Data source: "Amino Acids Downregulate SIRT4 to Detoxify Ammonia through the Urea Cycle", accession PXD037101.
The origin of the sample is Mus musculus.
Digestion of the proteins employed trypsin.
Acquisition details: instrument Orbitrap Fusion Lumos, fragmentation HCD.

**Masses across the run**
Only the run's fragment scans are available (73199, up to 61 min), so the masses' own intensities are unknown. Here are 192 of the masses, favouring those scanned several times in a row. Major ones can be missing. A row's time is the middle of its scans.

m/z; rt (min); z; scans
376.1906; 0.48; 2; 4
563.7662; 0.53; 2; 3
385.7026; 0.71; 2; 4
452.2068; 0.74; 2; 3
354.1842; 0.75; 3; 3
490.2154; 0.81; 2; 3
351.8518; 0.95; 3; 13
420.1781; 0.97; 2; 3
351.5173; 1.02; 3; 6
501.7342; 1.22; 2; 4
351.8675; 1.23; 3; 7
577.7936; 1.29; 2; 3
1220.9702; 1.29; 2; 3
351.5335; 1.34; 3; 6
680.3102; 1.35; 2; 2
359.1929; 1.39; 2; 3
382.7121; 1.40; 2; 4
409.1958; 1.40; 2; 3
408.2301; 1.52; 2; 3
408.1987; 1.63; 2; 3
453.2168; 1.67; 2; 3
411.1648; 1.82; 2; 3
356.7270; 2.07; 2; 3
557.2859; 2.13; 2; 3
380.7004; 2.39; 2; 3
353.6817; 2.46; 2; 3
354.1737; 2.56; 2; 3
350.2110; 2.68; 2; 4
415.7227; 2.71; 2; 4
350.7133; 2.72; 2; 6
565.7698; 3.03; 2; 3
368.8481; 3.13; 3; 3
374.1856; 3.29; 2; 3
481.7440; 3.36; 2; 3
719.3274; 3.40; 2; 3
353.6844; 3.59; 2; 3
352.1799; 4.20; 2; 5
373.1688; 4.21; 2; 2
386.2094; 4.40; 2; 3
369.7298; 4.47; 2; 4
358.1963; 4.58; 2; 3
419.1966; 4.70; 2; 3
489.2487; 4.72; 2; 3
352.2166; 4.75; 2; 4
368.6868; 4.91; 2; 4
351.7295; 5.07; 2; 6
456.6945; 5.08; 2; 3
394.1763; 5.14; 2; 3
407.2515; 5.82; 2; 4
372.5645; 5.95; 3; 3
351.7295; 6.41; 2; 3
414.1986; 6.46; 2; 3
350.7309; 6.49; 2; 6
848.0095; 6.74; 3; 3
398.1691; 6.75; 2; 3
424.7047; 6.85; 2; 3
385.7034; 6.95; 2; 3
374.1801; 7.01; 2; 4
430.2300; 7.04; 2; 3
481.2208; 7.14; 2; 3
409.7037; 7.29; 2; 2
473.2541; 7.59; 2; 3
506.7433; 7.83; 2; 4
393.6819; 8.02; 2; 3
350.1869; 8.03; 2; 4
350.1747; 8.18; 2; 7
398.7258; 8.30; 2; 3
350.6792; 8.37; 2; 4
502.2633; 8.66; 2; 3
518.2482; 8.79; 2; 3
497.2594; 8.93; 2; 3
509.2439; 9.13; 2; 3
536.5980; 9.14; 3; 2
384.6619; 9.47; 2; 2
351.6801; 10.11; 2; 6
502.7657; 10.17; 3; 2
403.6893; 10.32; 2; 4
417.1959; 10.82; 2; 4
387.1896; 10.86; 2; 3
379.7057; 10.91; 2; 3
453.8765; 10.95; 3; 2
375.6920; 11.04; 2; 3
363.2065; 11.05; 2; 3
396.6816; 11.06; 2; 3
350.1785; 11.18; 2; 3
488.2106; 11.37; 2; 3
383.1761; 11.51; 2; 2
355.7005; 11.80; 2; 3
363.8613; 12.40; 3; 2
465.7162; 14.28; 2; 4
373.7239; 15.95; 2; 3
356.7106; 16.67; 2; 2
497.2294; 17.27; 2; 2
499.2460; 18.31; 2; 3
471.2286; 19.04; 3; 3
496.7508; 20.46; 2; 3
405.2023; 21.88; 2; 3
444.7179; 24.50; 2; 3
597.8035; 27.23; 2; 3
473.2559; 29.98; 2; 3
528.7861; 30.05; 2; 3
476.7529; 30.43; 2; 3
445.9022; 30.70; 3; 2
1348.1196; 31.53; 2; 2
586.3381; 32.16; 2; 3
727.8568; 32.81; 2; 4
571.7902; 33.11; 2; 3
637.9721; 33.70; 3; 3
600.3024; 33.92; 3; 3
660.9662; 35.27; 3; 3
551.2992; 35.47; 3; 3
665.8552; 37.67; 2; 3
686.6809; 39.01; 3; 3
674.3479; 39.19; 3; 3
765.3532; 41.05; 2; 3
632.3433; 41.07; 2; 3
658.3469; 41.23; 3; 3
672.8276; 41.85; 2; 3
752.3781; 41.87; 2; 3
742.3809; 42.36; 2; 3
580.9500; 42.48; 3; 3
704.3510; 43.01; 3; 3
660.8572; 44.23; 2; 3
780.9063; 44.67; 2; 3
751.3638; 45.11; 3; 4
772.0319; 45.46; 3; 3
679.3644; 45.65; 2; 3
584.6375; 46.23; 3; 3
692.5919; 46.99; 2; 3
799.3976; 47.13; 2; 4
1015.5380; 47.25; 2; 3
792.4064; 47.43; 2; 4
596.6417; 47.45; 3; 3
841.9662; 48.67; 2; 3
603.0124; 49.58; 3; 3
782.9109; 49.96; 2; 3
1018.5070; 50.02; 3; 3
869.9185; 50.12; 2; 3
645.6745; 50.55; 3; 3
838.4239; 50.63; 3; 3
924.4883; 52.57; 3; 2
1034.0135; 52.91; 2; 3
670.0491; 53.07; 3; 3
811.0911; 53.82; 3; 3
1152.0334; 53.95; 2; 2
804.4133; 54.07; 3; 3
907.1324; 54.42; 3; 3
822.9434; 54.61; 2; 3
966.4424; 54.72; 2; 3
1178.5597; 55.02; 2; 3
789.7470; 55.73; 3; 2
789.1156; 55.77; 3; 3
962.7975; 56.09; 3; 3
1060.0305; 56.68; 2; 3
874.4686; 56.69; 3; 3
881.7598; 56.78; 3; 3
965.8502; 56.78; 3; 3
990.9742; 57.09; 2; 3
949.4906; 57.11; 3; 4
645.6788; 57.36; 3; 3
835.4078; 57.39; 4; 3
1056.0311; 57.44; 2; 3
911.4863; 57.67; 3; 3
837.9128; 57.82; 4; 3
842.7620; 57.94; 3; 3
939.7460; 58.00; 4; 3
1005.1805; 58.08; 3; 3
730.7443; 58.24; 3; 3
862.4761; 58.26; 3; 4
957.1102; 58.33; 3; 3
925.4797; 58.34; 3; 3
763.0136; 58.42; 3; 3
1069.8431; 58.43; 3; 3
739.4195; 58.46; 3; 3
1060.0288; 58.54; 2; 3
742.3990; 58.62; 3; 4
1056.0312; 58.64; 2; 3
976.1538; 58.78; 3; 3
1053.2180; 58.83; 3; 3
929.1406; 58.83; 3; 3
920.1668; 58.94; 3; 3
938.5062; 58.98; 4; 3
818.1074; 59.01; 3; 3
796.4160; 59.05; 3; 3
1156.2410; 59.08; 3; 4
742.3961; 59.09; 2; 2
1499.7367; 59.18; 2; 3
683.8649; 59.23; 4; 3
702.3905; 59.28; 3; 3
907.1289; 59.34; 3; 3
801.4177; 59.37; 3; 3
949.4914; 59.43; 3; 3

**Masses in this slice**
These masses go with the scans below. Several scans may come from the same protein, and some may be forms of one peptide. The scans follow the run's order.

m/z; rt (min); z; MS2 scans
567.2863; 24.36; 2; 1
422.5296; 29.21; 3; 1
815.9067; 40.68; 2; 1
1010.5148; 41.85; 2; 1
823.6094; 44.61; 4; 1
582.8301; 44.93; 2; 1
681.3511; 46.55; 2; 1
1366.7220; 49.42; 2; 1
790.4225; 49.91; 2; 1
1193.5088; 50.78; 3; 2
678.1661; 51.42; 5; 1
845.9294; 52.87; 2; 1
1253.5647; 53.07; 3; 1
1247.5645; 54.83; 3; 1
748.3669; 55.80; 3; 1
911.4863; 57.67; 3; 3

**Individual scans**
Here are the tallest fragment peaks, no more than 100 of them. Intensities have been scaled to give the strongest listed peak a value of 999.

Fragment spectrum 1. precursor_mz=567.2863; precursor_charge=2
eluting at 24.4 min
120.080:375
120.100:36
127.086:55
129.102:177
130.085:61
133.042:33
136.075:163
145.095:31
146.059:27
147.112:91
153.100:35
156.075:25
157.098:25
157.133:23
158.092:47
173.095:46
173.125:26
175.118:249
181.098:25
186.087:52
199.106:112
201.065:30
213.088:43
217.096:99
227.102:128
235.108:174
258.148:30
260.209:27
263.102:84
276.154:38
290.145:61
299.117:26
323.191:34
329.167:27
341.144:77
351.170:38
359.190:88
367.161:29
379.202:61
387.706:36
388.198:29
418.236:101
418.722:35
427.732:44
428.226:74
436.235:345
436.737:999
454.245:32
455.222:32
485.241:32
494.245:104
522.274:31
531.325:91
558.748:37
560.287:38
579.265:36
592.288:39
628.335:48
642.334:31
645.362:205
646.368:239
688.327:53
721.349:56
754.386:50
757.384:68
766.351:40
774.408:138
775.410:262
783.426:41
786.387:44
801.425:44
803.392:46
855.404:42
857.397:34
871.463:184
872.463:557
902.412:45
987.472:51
Peptide call: FDPENIKDR (0.90)
Peaks accounted for:
- 120.080: immonium F
- 158.092: y1-NH3
- 175.118: y1
- 235.108: a2
- 263.102: b2
- 290.145: y2
- 323.191: y5^2+
- 341.144: internal-PEN
- 387.706: y6^2+
- 418.236: y3
- 436.235: y7^2+
- 485.241: y8-NH3^2+
- 531.325: y4
- 628.335: y5-NH3
- 645.362: y5
- 757.384: y6-NH3
- 774.408: y6
- 871.463: y7

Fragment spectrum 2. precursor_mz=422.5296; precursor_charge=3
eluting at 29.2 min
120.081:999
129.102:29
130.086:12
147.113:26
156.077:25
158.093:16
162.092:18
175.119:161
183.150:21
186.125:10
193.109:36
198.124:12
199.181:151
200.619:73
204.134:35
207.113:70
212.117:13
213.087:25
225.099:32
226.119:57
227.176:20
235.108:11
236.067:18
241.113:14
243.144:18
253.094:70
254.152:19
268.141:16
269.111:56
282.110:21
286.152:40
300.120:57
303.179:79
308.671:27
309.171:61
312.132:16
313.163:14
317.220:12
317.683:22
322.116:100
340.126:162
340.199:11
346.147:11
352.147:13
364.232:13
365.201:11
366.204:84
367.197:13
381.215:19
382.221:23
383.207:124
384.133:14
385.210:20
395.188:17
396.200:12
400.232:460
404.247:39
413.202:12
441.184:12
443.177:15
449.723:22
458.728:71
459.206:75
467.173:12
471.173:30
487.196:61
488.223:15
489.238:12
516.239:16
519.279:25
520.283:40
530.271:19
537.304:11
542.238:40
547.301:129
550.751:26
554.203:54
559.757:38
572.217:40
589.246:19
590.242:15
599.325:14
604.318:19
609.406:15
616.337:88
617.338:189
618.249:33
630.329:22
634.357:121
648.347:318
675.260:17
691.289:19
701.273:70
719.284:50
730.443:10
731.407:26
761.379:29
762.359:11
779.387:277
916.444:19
Peptide call: FSDHMTFPQR (0.99)
Peaks accounted for:
- 120.081: immonium F
- 158.093: y1-NH3
- 175.119: y1
- 198.124: internal-PQ-CO
- 200.619: y3^2+
- 207.113: a2
- 225.099: internal-DH-CO
- 226.119: internal-PQ
- 235.108: b2
- 253.094: internal-DH
- 286.152: y2-NH3
- 303.179: y2
- 322.116: internal-SDH-H2O
- 340.126: internal-SDH
- 382.221: y3-H2O
- 383.207: y3-NH3
- 384.133: internal-DHM
- 400.232: y3
- 449.723: y7-H2O^2+
- 458.728: y7^2+
- 487.196: b4
- 516.239: y8^2+
- 530.271: y4-NH3
- 547.301: y4
- 550.751: y9-H2O^2+
- 559.757: y9^2+
- 648.347: y5
- 691.289: a6
- 701.273: b6-H2O
- 719.284: b6
- 761.379: y6-H2O
- 762.359: y6-NH3
- 779.387: y6
- 916.444: y7

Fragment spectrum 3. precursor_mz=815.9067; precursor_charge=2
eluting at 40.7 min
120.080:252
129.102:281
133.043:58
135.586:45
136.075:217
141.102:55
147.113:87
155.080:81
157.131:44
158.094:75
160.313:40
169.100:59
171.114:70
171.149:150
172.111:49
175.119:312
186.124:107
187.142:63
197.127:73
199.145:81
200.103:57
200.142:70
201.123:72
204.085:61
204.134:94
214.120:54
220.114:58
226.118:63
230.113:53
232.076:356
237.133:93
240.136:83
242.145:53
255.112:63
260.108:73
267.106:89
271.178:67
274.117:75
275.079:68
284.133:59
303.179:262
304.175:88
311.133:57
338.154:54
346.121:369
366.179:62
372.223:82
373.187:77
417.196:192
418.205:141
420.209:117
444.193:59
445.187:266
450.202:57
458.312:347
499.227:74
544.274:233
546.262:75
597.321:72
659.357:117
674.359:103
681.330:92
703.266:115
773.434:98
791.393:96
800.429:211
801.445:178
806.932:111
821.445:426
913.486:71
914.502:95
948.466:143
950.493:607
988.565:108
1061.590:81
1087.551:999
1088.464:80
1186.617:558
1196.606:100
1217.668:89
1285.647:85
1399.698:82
Peptide call: AC(+57.02)NVVHEFTDAVIR (0.99)
Peaks accounted for:
- 120.080: immonium F
- 133.043: immonium C(cam)
- 158.094: y1-NH3
- 171.114: internal-AV
- 171.149: internal-VV-CO
- 175.119: y1
- 186.124: internal-NV-CO
- 199.145: internal-VV
- 214.120: internal-NV
- 232.076: b2
- 237.133: internal-VH
- 267.106: internal-HE
- 271.178: y2-NH3
- 275.079: internal-C(+57.02)N
- 346.121: b3
- 366.179: internal-VHE
- 445.187: b4
- 458.312: y4
- 544.274: y9^2+
- 821.445: y7
- 950.493: y8
- 1087.551: y9
- 1186.617: y10

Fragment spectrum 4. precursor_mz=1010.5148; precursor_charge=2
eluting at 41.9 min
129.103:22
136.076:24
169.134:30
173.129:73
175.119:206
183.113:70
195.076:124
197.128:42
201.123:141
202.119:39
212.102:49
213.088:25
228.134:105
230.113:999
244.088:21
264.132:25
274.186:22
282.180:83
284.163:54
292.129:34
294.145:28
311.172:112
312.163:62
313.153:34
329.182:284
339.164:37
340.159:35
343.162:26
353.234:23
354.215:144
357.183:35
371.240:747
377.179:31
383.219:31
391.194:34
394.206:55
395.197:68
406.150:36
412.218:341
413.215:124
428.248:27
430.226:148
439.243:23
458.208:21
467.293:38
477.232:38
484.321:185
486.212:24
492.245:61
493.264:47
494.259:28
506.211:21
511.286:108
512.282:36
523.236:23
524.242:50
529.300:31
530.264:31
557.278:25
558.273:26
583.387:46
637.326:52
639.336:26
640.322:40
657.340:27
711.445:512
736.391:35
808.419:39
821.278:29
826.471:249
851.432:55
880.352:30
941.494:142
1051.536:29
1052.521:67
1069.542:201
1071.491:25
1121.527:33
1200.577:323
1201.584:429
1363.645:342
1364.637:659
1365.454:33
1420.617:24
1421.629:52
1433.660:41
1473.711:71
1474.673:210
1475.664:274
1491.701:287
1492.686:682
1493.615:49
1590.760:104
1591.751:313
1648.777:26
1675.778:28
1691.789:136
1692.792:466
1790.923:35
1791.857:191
Peptide call: TQVTVQYMQDN(+0.98)GAVIPVR (0.99)
Peaks accounted for:
- 136.076: immonium Y
- 169.134: internal-PV-CO
- 175.119: y1
- 183.113: internal-VT-H2O
- 197.128: internal-PV
- 201.123: internal-VT
- 202.119: a2
- 212.102: b2-H2O
- 213.088: b2-NH3
- 228.134: internal-QV
- 230.113: b2
- 264.132: internal-QY-CO
- 274.186: y2
- 292.129: internal-QY
- 311.172: b3-H2O
- 329.182: b3
- 343.162: internal-N(+0.98)GAV
- 354.215: y3-NH3
- 371.240: y3
- 391.194: internal-VQY
- 412.218: b4-H2O
- 428.248: internal-QVTV
- 430.226: b4
- 467.293: y4-NH3
- 484.321: y4
- 492.245: internal-TVQY
- 511.286: b5-H2O
- 529.300: b5
- 583.387: y5
- 639.336: b6-H2O
- 640.322: b6-NH3
- 657.340: b6
- 711.445: y7
- 826.471: y8
- 941.494: y9
- 1051.536: y10-H2O
- 1052.521: y10-NH3
- 1069.542: y10
- 1200.577: y11
- 1201.584: y11 iso1
- 1363.645: y12
- 1420.617: b13-NH3
- 1473.711: y13-H2O
- 1474.673: y13-NH3
- 1475.664: y13-NH3 iso1
- 1491.701: y13
- 1590.760: y14
- 1790.923: y16

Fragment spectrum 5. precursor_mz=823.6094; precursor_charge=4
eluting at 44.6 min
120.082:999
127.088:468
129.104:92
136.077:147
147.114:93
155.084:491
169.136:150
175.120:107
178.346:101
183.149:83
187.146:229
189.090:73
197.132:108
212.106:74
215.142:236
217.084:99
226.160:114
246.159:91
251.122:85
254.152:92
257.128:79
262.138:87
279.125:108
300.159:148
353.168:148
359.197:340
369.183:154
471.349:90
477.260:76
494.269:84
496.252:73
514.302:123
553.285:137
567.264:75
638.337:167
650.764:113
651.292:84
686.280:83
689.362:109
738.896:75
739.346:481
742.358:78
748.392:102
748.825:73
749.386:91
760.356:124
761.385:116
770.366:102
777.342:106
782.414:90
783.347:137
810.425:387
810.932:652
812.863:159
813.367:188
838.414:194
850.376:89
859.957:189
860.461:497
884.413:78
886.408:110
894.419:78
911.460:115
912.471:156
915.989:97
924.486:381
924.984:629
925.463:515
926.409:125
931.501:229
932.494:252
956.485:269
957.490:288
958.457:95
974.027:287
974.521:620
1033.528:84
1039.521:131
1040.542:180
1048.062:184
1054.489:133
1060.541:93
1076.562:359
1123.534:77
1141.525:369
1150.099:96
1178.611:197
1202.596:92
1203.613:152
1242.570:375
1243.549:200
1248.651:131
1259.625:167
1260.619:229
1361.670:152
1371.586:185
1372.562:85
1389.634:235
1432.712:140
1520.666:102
Peptide call: GPVDGLC(+57.02)DHSLSEEGAFMFTSESVGEGHPDK (0.99)
Peaks accounted for:
- 120.082: immonium F
- 127.088: a2
- 129.104: y1-H2O
- 147.114: y1
- 155.084: b2
- 226.160: a3
- 254.152: b3
- 262.138: y2
- 359.197: y3
- 369.183: b4
- 496.252: y4
- 553.285: y5
- 567.264: b11-H2O^2+
- 739.346: y7
- 748.825: b14^2+
- 777.342: b15^2+
- 812.863: b16^2+
- 813.367: b16^2+ iso1
- 838.414: y8
- 886.408: b17^2+
- 925.463: y9
- 1054.489: y10
- 1141.525: y11
- 1242.570: y12
- 1389.634: y13
- 1520.666: y14

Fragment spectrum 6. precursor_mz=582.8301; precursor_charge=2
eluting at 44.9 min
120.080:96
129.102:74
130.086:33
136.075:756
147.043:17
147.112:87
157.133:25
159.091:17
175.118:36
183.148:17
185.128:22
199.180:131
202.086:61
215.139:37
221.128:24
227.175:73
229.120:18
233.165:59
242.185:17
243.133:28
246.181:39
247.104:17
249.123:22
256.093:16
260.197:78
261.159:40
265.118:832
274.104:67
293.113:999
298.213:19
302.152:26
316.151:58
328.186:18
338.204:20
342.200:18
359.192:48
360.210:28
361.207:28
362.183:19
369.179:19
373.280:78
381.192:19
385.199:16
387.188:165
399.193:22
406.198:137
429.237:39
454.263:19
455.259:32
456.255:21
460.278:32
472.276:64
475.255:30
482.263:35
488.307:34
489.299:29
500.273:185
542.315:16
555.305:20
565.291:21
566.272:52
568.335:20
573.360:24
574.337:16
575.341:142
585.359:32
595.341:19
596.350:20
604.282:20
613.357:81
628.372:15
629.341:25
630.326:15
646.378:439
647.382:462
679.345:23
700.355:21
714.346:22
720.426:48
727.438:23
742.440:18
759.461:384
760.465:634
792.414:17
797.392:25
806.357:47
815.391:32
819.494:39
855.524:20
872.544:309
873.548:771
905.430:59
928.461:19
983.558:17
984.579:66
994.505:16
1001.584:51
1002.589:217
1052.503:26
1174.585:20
Peptide call: YEIIASDLLK (0.99)
Peaks accounted for:
- 129.102: y1-H2O
- 130.086: y1-NH3
- 136.075: immonium Y
- 147.112: y1
- 157.133: internal-IA-CO
- 185.128: internal-IA
- 199.180: internal-II-CO
- 215.139: internal-EI-CO
- 227.175: internal-II
- 229.120: internal-DL
- 242.185: y2-H2O
- 243.133: internal-EI
- 256.093: internal-ASD-H2O
- 260.197: y2
- 265.118: a2
- 274.104: internal-ASD
- 293.113: b2
- 298.213: internal-IIA
- 316.151: internal-SDL
- 342.200: internal-DLL
- 373.280: y3
- 387.188: internal-IASD
- 406.198: b3
- 429.237: internal-SDLL
- 488.307: y4
- 575.341: y5
- 628.372: y6-H2O
- 646.378: y6
- 742.440: y7-NH3
- 759.461: y7
- 855.524: y8-NH3
- 872.544: y8
- 1001.584: y9

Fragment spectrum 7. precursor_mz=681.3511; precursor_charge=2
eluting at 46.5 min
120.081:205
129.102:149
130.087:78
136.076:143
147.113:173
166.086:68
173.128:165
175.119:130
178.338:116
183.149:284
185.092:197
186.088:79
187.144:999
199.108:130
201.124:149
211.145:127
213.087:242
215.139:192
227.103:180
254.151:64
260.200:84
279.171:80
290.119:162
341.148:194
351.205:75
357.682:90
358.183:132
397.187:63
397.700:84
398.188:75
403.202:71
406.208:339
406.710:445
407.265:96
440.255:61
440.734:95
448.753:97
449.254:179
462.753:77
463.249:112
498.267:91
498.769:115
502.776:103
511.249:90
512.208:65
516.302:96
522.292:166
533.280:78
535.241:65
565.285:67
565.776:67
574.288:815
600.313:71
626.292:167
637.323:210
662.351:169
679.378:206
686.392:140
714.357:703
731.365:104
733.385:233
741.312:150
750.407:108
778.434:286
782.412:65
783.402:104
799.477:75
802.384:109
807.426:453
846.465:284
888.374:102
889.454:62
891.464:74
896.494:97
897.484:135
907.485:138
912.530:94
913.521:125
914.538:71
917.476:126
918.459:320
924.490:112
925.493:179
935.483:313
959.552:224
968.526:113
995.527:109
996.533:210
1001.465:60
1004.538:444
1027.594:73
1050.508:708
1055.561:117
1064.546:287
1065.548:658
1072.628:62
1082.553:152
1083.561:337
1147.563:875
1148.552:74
Peptide call: TLPDQGLDDFLK (0.99)
Peaks accounted for:
- 120.081: immonium F
- 129.102: y1-H2O
- 130.087: y1-NH3
- 147.113: y1
- 187.144: a2
- 215.139: b2
- 260.200: y2
- 341.148: internal-PDQ
- 407.265: y3
- 511.249: internal-PDQGL
- 522.292: y4
- 565.285: y10-H2O^2+
- 565.776: y10-NH3^2+
- 574.288: y10^2+
- 637.323: y5
- 733.385: y6-NH3
- 750.407: y6
- 807.426: y7
- 917.476: y8-H2O
- 918.459: y8-NH3
- 935.483: y8
- 1050.508: y9
- 1147.563: y10

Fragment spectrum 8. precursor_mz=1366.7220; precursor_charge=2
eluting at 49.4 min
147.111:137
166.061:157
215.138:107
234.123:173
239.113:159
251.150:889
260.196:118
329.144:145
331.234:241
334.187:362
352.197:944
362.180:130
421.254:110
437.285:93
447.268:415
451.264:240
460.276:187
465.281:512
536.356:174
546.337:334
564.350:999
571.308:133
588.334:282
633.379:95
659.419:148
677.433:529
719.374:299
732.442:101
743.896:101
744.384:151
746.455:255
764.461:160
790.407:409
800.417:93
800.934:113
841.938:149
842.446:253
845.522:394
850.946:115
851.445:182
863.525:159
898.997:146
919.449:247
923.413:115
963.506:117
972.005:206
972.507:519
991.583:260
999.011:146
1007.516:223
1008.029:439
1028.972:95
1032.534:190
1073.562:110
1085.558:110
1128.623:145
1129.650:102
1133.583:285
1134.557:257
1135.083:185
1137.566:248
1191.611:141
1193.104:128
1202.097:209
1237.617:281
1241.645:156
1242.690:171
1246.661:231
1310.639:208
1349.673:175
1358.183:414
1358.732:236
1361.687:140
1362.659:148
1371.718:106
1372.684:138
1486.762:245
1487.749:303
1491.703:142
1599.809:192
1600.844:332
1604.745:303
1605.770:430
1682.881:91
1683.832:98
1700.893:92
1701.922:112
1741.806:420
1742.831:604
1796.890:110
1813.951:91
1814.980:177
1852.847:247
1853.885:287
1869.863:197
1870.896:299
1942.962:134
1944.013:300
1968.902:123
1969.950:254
Peptide call: IHTIVISVQHNEDITLEAMQEALK (0.99)
Peaks accounted for:
- 147.111: y1
- 215.138: internal-TI
- 239.113: internal-HT
- 251.150: b2
- 260.196: y2
- 329.144: internal-QEA
- 331.234: y3
- 334.187: b3-H2O
- 352.197: b3
- 437.285: a4
- 447.268: b4-H2O
- 451.264: internal-HTIV
- 460.276: y4
- 465.281: b4
- 536.356: a5
- 546.337: b5-H2O
- 564.350: b5
- 571.308: y5-NH3
- 588.334: y5
- 659.419: b6-H2O
- 677.433: b6
- 719.374: y6
- 743.896: b13^2+
- 746.455: b7-H2O
- 764.461: b7
- 790.407: y7
- 800.417: b14^2+
- 841.938: b15-H2O^2+
- 842.446: b15-NH3^2+
- 845.522: b8-H2O
- 850.946: b15^2+
- 851.445: b15^2+ iso1
- 863.525: b8
- 919.449: y8
- 963.506: b17-NH3^2+
- 972.005: b17^2+
- 991.583: b9
- 999.011: b18-NH3^2+
- 1007.516: b18^2+
- 1032.534: y9
- 1133.583: y10
- 1193.104: b21-NH3^2+
- 1241.645: y22^2+
- 1242.690: b11
- 1246.661: y11
- 1358.183: parent-NH3^2+
- 1361.687: y12
- 1371.718: b12
- 1486.762: b13
- 1682.881: b15-H2O
- 1700.893: b15
- 1813.951: b16
- 1852.847: y16-NH3

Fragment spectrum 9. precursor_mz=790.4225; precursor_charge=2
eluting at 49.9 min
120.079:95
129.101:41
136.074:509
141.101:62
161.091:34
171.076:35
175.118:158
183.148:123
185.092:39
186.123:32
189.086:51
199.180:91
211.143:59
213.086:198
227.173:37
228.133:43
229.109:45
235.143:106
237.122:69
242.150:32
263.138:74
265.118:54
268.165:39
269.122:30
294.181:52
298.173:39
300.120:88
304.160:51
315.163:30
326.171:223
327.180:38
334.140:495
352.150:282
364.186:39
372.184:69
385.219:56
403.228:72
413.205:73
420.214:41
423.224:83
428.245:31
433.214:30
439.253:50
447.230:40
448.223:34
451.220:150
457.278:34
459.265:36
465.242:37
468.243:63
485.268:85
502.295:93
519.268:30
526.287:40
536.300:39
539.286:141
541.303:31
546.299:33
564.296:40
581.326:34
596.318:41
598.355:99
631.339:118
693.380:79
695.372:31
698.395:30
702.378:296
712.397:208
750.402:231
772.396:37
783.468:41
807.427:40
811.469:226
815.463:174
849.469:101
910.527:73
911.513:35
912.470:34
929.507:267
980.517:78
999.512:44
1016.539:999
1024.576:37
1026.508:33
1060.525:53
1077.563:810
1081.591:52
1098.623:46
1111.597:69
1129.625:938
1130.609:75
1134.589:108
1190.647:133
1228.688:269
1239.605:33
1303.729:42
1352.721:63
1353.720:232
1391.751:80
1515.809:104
Peptide call: STYVLSNLAEVVER (0.99)
Peaks accounted for:
- 136.074: immonium Y
- 161.091: a2
- 171.076: b2-H2O
- 175.118: y1
- 189.086: b2
- 228.133: internal-NL
- 235.143: internal-YV-CO
- 237.122: internal-TY-CO
- 263.138: internal-YV
- 265.118: internal-TY
- 304.160: y2
- 334.140: b3-H2O
- 352.150: b3
- 364.186: internal-TYV
- 385.219: y3-H2O
- 403.228: y3
- 423.224: a4
- 433.214: b4-H2O
- 451.220: b4
- 485.268: y4-NH3
- 502.295: y4
- 546.299: b5-H2O
- 564.296: b5
- 631.339: y5
- 702.378: y6
- 815.463: y7
- 912.470: y8-NH3
- 929.507: y8
- 999.512: y9-NH3
- 1016.539: y9
- 1060.525: b10-H2O
- 1111.597: y10-H2O
- 1129.625: y10
- 1228.688: y11
- 1391.751: y12

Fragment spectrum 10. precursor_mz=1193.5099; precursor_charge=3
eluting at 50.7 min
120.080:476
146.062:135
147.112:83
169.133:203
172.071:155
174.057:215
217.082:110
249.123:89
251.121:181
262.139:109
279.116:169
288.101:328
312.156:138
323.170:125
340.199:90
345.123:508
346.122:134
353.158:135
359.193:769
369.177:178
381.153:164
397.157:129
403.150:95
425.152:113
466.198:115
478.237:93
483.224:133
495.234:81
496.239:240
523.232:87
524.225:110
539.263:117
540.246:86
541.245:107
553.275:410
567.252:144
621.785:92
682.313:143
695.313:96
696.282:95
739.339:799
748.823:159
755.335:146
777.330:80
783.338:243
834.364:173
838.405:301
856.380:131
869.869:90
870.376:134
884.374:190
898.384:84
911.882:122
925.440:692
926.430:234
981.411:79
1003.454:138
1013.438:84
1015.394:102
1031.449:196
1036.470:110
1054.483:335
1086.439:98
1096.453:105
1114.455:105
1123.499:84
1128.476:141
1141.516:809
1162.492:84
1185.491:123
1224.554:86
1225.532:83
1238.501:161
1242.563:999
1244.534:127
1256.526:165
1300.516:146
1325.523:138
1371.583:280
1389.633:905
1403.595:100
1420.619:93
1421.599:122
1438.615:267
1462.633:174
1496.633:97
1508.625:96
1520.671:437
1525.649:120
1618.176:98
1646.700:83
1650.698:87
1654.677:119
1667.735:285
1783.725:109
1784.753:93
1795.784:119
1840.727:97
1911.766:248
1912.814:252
Against scan 5, this peptide measures about 287.10 Da heavier. The peaks in common include that scan's y5, y7, y8, y10, y11, y12, y13 and y14. Shifted by that mass: that scan's b3 to 541.245 (b5 here).
Peptide call: (+42.01)-MNGPVDGLC(+57.02)DHSLSEEGAFMFTSESVGEGHPDK (0.99)
Peaks accounted for:
- 120.080: immonium F
- 146.062: a1
- 147.112: y1
- 172.071: internal-NG
- 174.057: b1
- 217.082: internal-SE
- 249.123: internal-FT
- 251.121: internal-FM-CO
- 262.139: y2
- 279.116: internal-FM
- 288.101: b2
- 312.156: internal-PVD
- 345.123: b3
- 346.122: internal-SEE
- 359.193: y3
- 369.177: internal-GPVD
- 381.153: internal-GEGH
- 425.152: b4-NH3
- 478.237: y4-H2O
- 523.232: b5-H2O
- 524.225: b5-NH3
- 541.245: b5
- 553.275: y5
- 621.785: y12^2+
- 682.313: y6
- 695.313: y13^2+
- 739.339: y7
- 834.364: y15^2+
- 838.405: y8
- 898.384: y17^2+
- 911.882: b17-H2O^2+
- 925.440: y9
- 1036.470: y10-H2O
- 1054.483: y10
- 1086.439: b20-H2O^2+
- 1123.499: y11-H2O
- 1141.516: y11
- 1162.492: y22-NH3^2+
- 1224.554: y12-H2O
- 1225.532: y12-NH3
- 1238.501: b11
- 1242.563: y12
- 1325.523: b12
- 1389.633: y13
- 1420.619: b26^2+
- 1421.599: b13-NH3
- 1438.615: b13
- 1508.625: b14-NH3
- 1520.671: y14
- 1525.649: b14
- 1650.698: y15-NH3
- 1654.677: b15
- 1667.735: y15
- 1783.725: b16
- 1795.784: y17
- 1840.727: b17
- 1911.766: b18

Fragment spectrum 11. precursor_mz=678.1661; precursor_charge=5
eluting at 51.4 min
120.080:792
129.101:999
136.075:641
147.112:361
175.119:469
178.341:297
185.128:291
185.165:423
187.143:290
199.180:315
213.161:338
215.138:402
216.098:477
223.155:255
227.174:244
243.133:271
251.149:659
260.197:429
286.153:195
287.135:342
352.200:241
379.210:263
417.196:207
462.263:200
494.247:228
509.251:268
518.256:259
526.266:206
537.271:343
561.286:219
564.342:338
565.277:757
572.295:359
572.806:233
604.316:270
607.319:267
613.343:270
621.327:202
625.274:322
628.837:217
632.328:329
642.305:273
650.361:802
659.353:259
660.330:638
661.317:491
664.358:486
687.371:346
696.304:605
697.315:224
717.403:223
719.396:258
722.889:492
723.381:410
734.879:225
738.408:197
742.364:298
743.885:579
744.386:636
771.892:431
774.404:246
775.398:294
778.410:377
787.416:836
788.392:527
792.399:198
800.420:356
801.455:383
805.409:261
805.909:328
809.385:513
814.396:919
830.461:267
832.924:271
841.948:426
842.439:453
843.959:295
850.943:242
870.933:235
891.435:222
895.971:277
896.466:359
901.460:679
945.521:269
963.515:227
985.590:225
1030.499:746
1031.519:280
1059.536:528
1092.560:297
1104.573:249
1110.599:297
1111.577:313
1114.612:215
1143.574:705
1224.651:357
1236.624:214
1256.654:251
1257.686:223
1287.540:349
Peptide call: IHTIVISVQHNEDITLEAMQEALK(+57.02)EQVIK (0.35)
Peaks accounted for:
- 129.101: y1-H2O
- 147.112: y1
- 223.155: a2
- 251.149: b2
- 260.197: y2
- 352.200: b3
- 564.342: b5
- 613.343: b11-NH3^2+
- 687.371: y11^2+
- 722.889: y12^2+
- 734.879: b13-H2O^2+
- 743.885: b13^2+
- 744.386: b13^2+ iso1
- 778.410: y13-H2O^2+
- 787.416: y13^2+
- 800.420: b14^2+
- 841.948: b15-H2O^2+
- 842.439: b15-NH3^2+
- 843.959: y14^2+
- 850.943: b15^2+
- 963.515: b17-NH3^2+
- 985.590: y8

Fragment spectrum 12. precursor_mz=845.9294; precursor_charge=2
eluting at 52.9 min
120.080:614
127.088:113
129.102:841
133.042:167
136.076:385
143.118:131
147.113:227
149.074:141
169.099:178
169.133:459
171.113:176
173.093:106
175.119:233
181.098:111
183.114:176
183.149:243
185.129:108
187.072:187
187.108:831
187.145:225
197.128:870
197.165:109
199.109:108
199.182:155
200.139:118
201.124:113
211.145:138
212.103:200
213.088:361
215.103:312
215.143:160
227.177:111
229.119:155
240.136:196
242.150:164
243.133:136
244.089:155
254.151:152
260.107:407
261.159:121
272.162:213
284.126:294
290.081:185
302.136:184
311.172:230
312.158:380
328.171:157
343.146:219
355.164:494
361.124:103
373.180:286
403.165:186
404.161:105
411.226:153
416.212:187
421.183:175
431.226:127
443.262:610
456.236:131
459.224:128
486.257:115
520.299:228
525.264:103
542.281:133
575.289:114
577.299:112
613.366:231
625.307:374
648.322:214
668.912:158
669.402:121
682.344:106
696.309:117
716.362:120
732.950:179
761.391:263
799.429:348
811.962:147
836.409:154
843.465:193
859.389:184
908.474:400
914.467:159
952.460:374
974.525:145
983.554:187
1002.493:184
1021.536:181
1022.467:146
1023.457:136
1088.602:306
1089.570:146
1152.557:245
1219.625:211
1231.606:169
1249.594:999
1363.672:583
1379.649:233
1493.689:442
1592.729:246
Peptide call: PVMPNMIFLGGINC(+57.02)K (0.50); alternatively PVMPNMIFIGGINC(+57.02)K (0.50)
I/L variants: identical fragment masses.
Peaks accounted for, assuming the first:
- 120.080: immonium F
- 129.102: y1-H2O
- 133.042: immonium C(cam)
- 147.113: y1
- 169.133: a2
- 197.128: b2
- 328.171: b3
- 404.161: y3-NH3
- 421.183: y3
- 625.307: y11-NH3^2+
- 648.322: y6
- 682.344: y12^2+
- 761.391: y7
- 908.474: y8
- 1021.536: y9
- 1249.594: y11-NH3
- 1363.672: y12

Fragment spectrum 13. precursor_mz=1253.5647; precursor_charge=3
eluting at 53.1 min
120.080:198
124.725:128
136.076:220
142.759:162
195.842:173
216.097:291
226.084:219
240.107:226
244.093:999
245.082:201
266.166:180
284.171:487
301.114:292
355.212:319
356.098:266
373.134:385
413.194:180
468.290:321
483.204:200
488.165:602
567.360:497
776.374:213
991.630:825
Peptide call: NEEDVGAGDQGLM(+15.99)FGYATDETEEC(+57.02)MPLTIVLAHK picked at isotope +2 (0.35); alternatively NEEDVGAGDQGLMFGYATDETEEC(+57.02)M(+15.99)PLTIVLAHK picked at isotope +2 (0.25)
The fragments leave the site open.
Peaks accounted for, assuming the first:
- 120.080: immonium F
- 136.076: immonium Y
- 216.097: a2
- 226.084: b2-H2O
- 244.093: b2
- 284.171: y2
- 301.114: internal-GDQ
- 355.212: y3
- 373.134: b3
- 468.290: y4
- 488.165: b4
- 567.360: y5
- 991.630: y9

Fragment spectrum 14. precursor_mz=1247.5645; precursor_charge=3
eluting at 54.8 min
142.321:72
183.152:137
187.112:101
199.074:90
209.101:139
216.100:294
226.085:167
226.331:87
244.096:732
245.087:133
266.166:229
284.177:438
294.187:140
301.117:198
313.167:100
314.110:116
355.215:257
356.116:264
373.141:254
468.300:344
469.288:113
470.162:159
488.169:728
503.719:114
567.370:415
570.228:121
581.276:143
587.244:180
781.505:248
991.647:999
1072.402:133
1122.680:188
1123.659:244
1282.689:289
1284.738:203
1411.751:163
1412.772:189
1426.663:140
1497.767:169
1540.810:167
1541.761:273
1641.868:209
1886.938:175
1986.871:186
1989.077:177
Peptide call: NEEDVGAGDQGLMFGYATDETEEC(+57.02)MPLTIVLAHK (0.90)
Peaks accounted for:
- 216.100: a2
- 226.085: b2-H2O
- 244.096: b2
- 266.166: y2-H2O
- 284.177: y2
- 301.117: internal-GDQ
- 355.215: y3
- 356.116: b3-NH3
- 373.141: b3
- 468.300: y4
- 470.162: b4-H2O
- 488.169: b4
- 567.370: y5
- 587.244: b5
- 781.505: y7
- 991.647: y9
- 1122.680: y10
- 1540.810: y13
- 1641.868: y14

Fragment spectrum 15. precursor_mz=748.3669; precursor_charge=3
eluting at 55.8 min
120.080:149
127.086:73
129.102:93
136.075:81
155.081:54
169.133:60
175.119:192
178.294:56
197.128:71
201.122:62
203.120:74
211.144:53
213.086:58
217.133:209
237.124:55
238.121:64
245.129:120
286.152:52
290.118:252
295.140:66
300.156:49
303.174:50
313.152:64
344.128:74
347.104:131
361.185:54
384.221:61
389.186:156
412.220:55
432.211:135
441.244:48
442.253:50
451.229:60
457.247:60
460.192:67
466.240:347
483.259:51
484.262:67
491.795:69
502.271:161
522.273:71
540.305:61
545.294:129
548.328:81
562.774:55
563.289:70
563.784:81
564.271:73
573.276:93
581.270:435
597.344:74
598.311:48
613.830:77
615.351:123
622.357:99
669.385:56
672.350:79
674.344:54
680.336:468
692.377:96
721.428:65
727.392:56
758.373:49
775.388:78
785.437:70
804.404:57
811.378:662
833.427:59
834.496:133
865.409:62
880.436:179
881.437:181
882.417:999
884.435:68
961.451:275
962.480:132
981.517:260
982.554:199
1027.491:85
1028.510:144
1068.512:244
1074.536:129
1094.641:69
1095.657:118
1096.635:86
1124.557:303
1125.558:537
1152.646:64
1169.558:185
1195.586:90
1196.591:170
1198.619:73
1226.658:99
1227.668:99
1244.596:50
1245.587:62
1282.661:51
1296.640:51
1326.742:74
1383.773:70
Peptide call: TGMVLLC(+57.02)GEITSVAMVDYQR (0.99)
Peaks accounted for:
- 136.075: immonium Y
- 175.119: y1
- 286.152: y2-NH3
- 290.118: b3
- 300.156: internal-GEI
- 303.174: y2
- 347.104: internal-C(+57.02)GE
- 389.186: b4
- 466.240: y3
- 484.262: b5-H2O
- 502.271: b5
- 581.270: y4
- 597.344: b6-H2O
- 615.351: b6
- 680.336: y5
- 775.388: b7
- 811.378: y6
- 882.417: y7
- 961.451: b9
- 1068.512: y9
- 1074.536: b10
- 1169.558: y10
- 1244.596: b12-H2O
- 1282.661: y11

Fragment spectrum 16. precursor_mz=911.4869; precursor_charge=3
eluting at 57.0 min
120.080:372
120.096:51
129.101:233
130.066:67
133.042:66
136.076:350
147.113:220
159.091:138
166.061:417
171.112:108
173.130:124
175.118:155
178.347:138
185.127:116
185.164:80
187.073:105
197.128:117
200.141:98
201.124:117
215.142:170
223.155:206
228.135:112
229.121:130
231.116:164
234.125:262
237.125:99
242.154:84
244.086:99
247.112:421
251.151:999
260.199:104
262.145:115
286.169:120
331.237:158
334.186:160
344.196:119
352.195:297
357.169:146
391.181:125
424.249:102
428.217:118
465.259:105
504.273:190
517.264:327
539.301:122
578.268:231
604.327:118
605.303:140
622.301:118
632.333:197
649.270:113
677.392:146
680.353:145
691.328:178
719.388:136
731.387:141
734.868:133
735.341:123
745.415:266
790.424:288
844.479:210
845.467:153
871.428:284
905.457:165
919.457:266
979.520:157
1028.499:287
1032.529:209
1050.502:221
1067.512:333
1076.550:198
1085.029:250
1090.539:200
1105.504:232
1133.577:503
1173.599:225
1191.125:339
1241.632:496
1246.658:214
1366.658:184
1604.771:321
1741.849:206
The same neutral mass as scan 8, in a different charge state, but 8 min later. Shared peaks include that scan's y3, y6, y7, y8, y9, y10, y11 and y22^2+.
Peptide call: IHTIVISVQHNEDITLEAMQEALK (0.90)
Peaks accounted for:
- 129.101: y1-H2O
- 147.113: y1
- 223.155: a2
- 251.151: b2
- 260.199: y2
- 331.237: y3
- 334.186: b3-H2O
- 352.195: b3
- 719.388: y6
- 734.868: b13-H2O^2+
- 790.424: y7
- 871.428: y15^2+
- 919.457: y8
- 1028.499: y18^2+
- 1032.529: y9
- 1076.550: y19-NH3^2+
- 1085.029: y19^2+
- 1133.577: y10
- 1191.125: y21^2+
- 1241.632: y22^2+
- 1246.658: y11
- 1604.771: y14
- 1741.849: y15

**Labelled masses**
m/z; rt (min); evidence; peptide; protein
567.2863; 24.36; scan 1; FDPENIKDR; a variant or close relative of Cyp4f14
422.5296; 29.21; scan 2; FSDHMTFPQR; Ugt1a6
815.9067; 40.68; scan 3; AC(+57.02)NVVHEFTDAVIR; Cyp4f14
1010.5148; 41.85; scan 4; TQVTVQYMQDN(+0.98)GAVIPVR; Mat1a
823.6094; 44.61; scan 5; GPVDGLC(+57.02)DHSLSEEGAFMFTSESVGEGHPDK; Mat1a
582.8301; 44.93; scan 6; YEIIASDLLK; Ugt1a6
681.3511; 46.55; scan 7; TLPDQGLDDFLK; Cyp4f14
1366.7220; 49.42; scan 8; IHTIVISVQHNEDITLEAMQEALK; Mat1a
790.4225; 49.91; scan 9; STYVLSNLAEVVER; Fbxo22
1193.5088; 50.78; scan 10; (+42.01)-MNGPVDGLC(+57.02)DHSLSEEGAFMFTSESVGEGHPDK; Mat1a
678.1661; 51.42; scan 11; IHTIVISVQHNEDITLEAMQEALK(+57.02)EQVIK (only a guess); Mat1a, if the peptide is right
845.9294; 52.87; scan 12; PVMPNMIFLGGINC(+57.02)K (I or L uncertain); Ugt1a6
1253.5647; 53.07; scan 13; NEEDVGAGDQGLM(+15.99)FGYATDETEEC(+57.02)MPLTIVLAHK picked at isotope +2 (only a guess); Mat1a, if the peptide is right
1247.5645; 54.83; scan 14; NEEDVGAGDQGLMFGYATDETEEC(+57.02)MPLTIVLAHK; Mat1a
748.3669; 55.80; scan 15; TGMVLLC(+57.02)GEITSVAMVDYQR; Mat1a
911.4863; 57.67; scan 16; IHTIVISVQHNEDITLEAMQEALK; Mat1a

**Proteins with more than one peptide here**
- Scans 1, 3 and 7: 3 peptides of Leukotriene-B4 omega-hydroxylase 3 (Cyp4f14, Q9EP75) or of its close relatives.
- Scans 2, 6 and 12: 3 peptides of UDP-glucuronosyltransferase 1A6 (Ugt1a6, Q64435). These scans cover residues 199-208, 229-238 and 265-279 of its 531 residues.
- Scans 4, 5, 8, 10, 14, 15 and 16: 6 peptides of S-adenosylmethionine synthase isoform type-1 (Mat1a, Q91X83). These scans cover residues 1-33, 63-82, 127-160 and 183-224 of its 396 residues. Scans 11 and 13 may belong here too.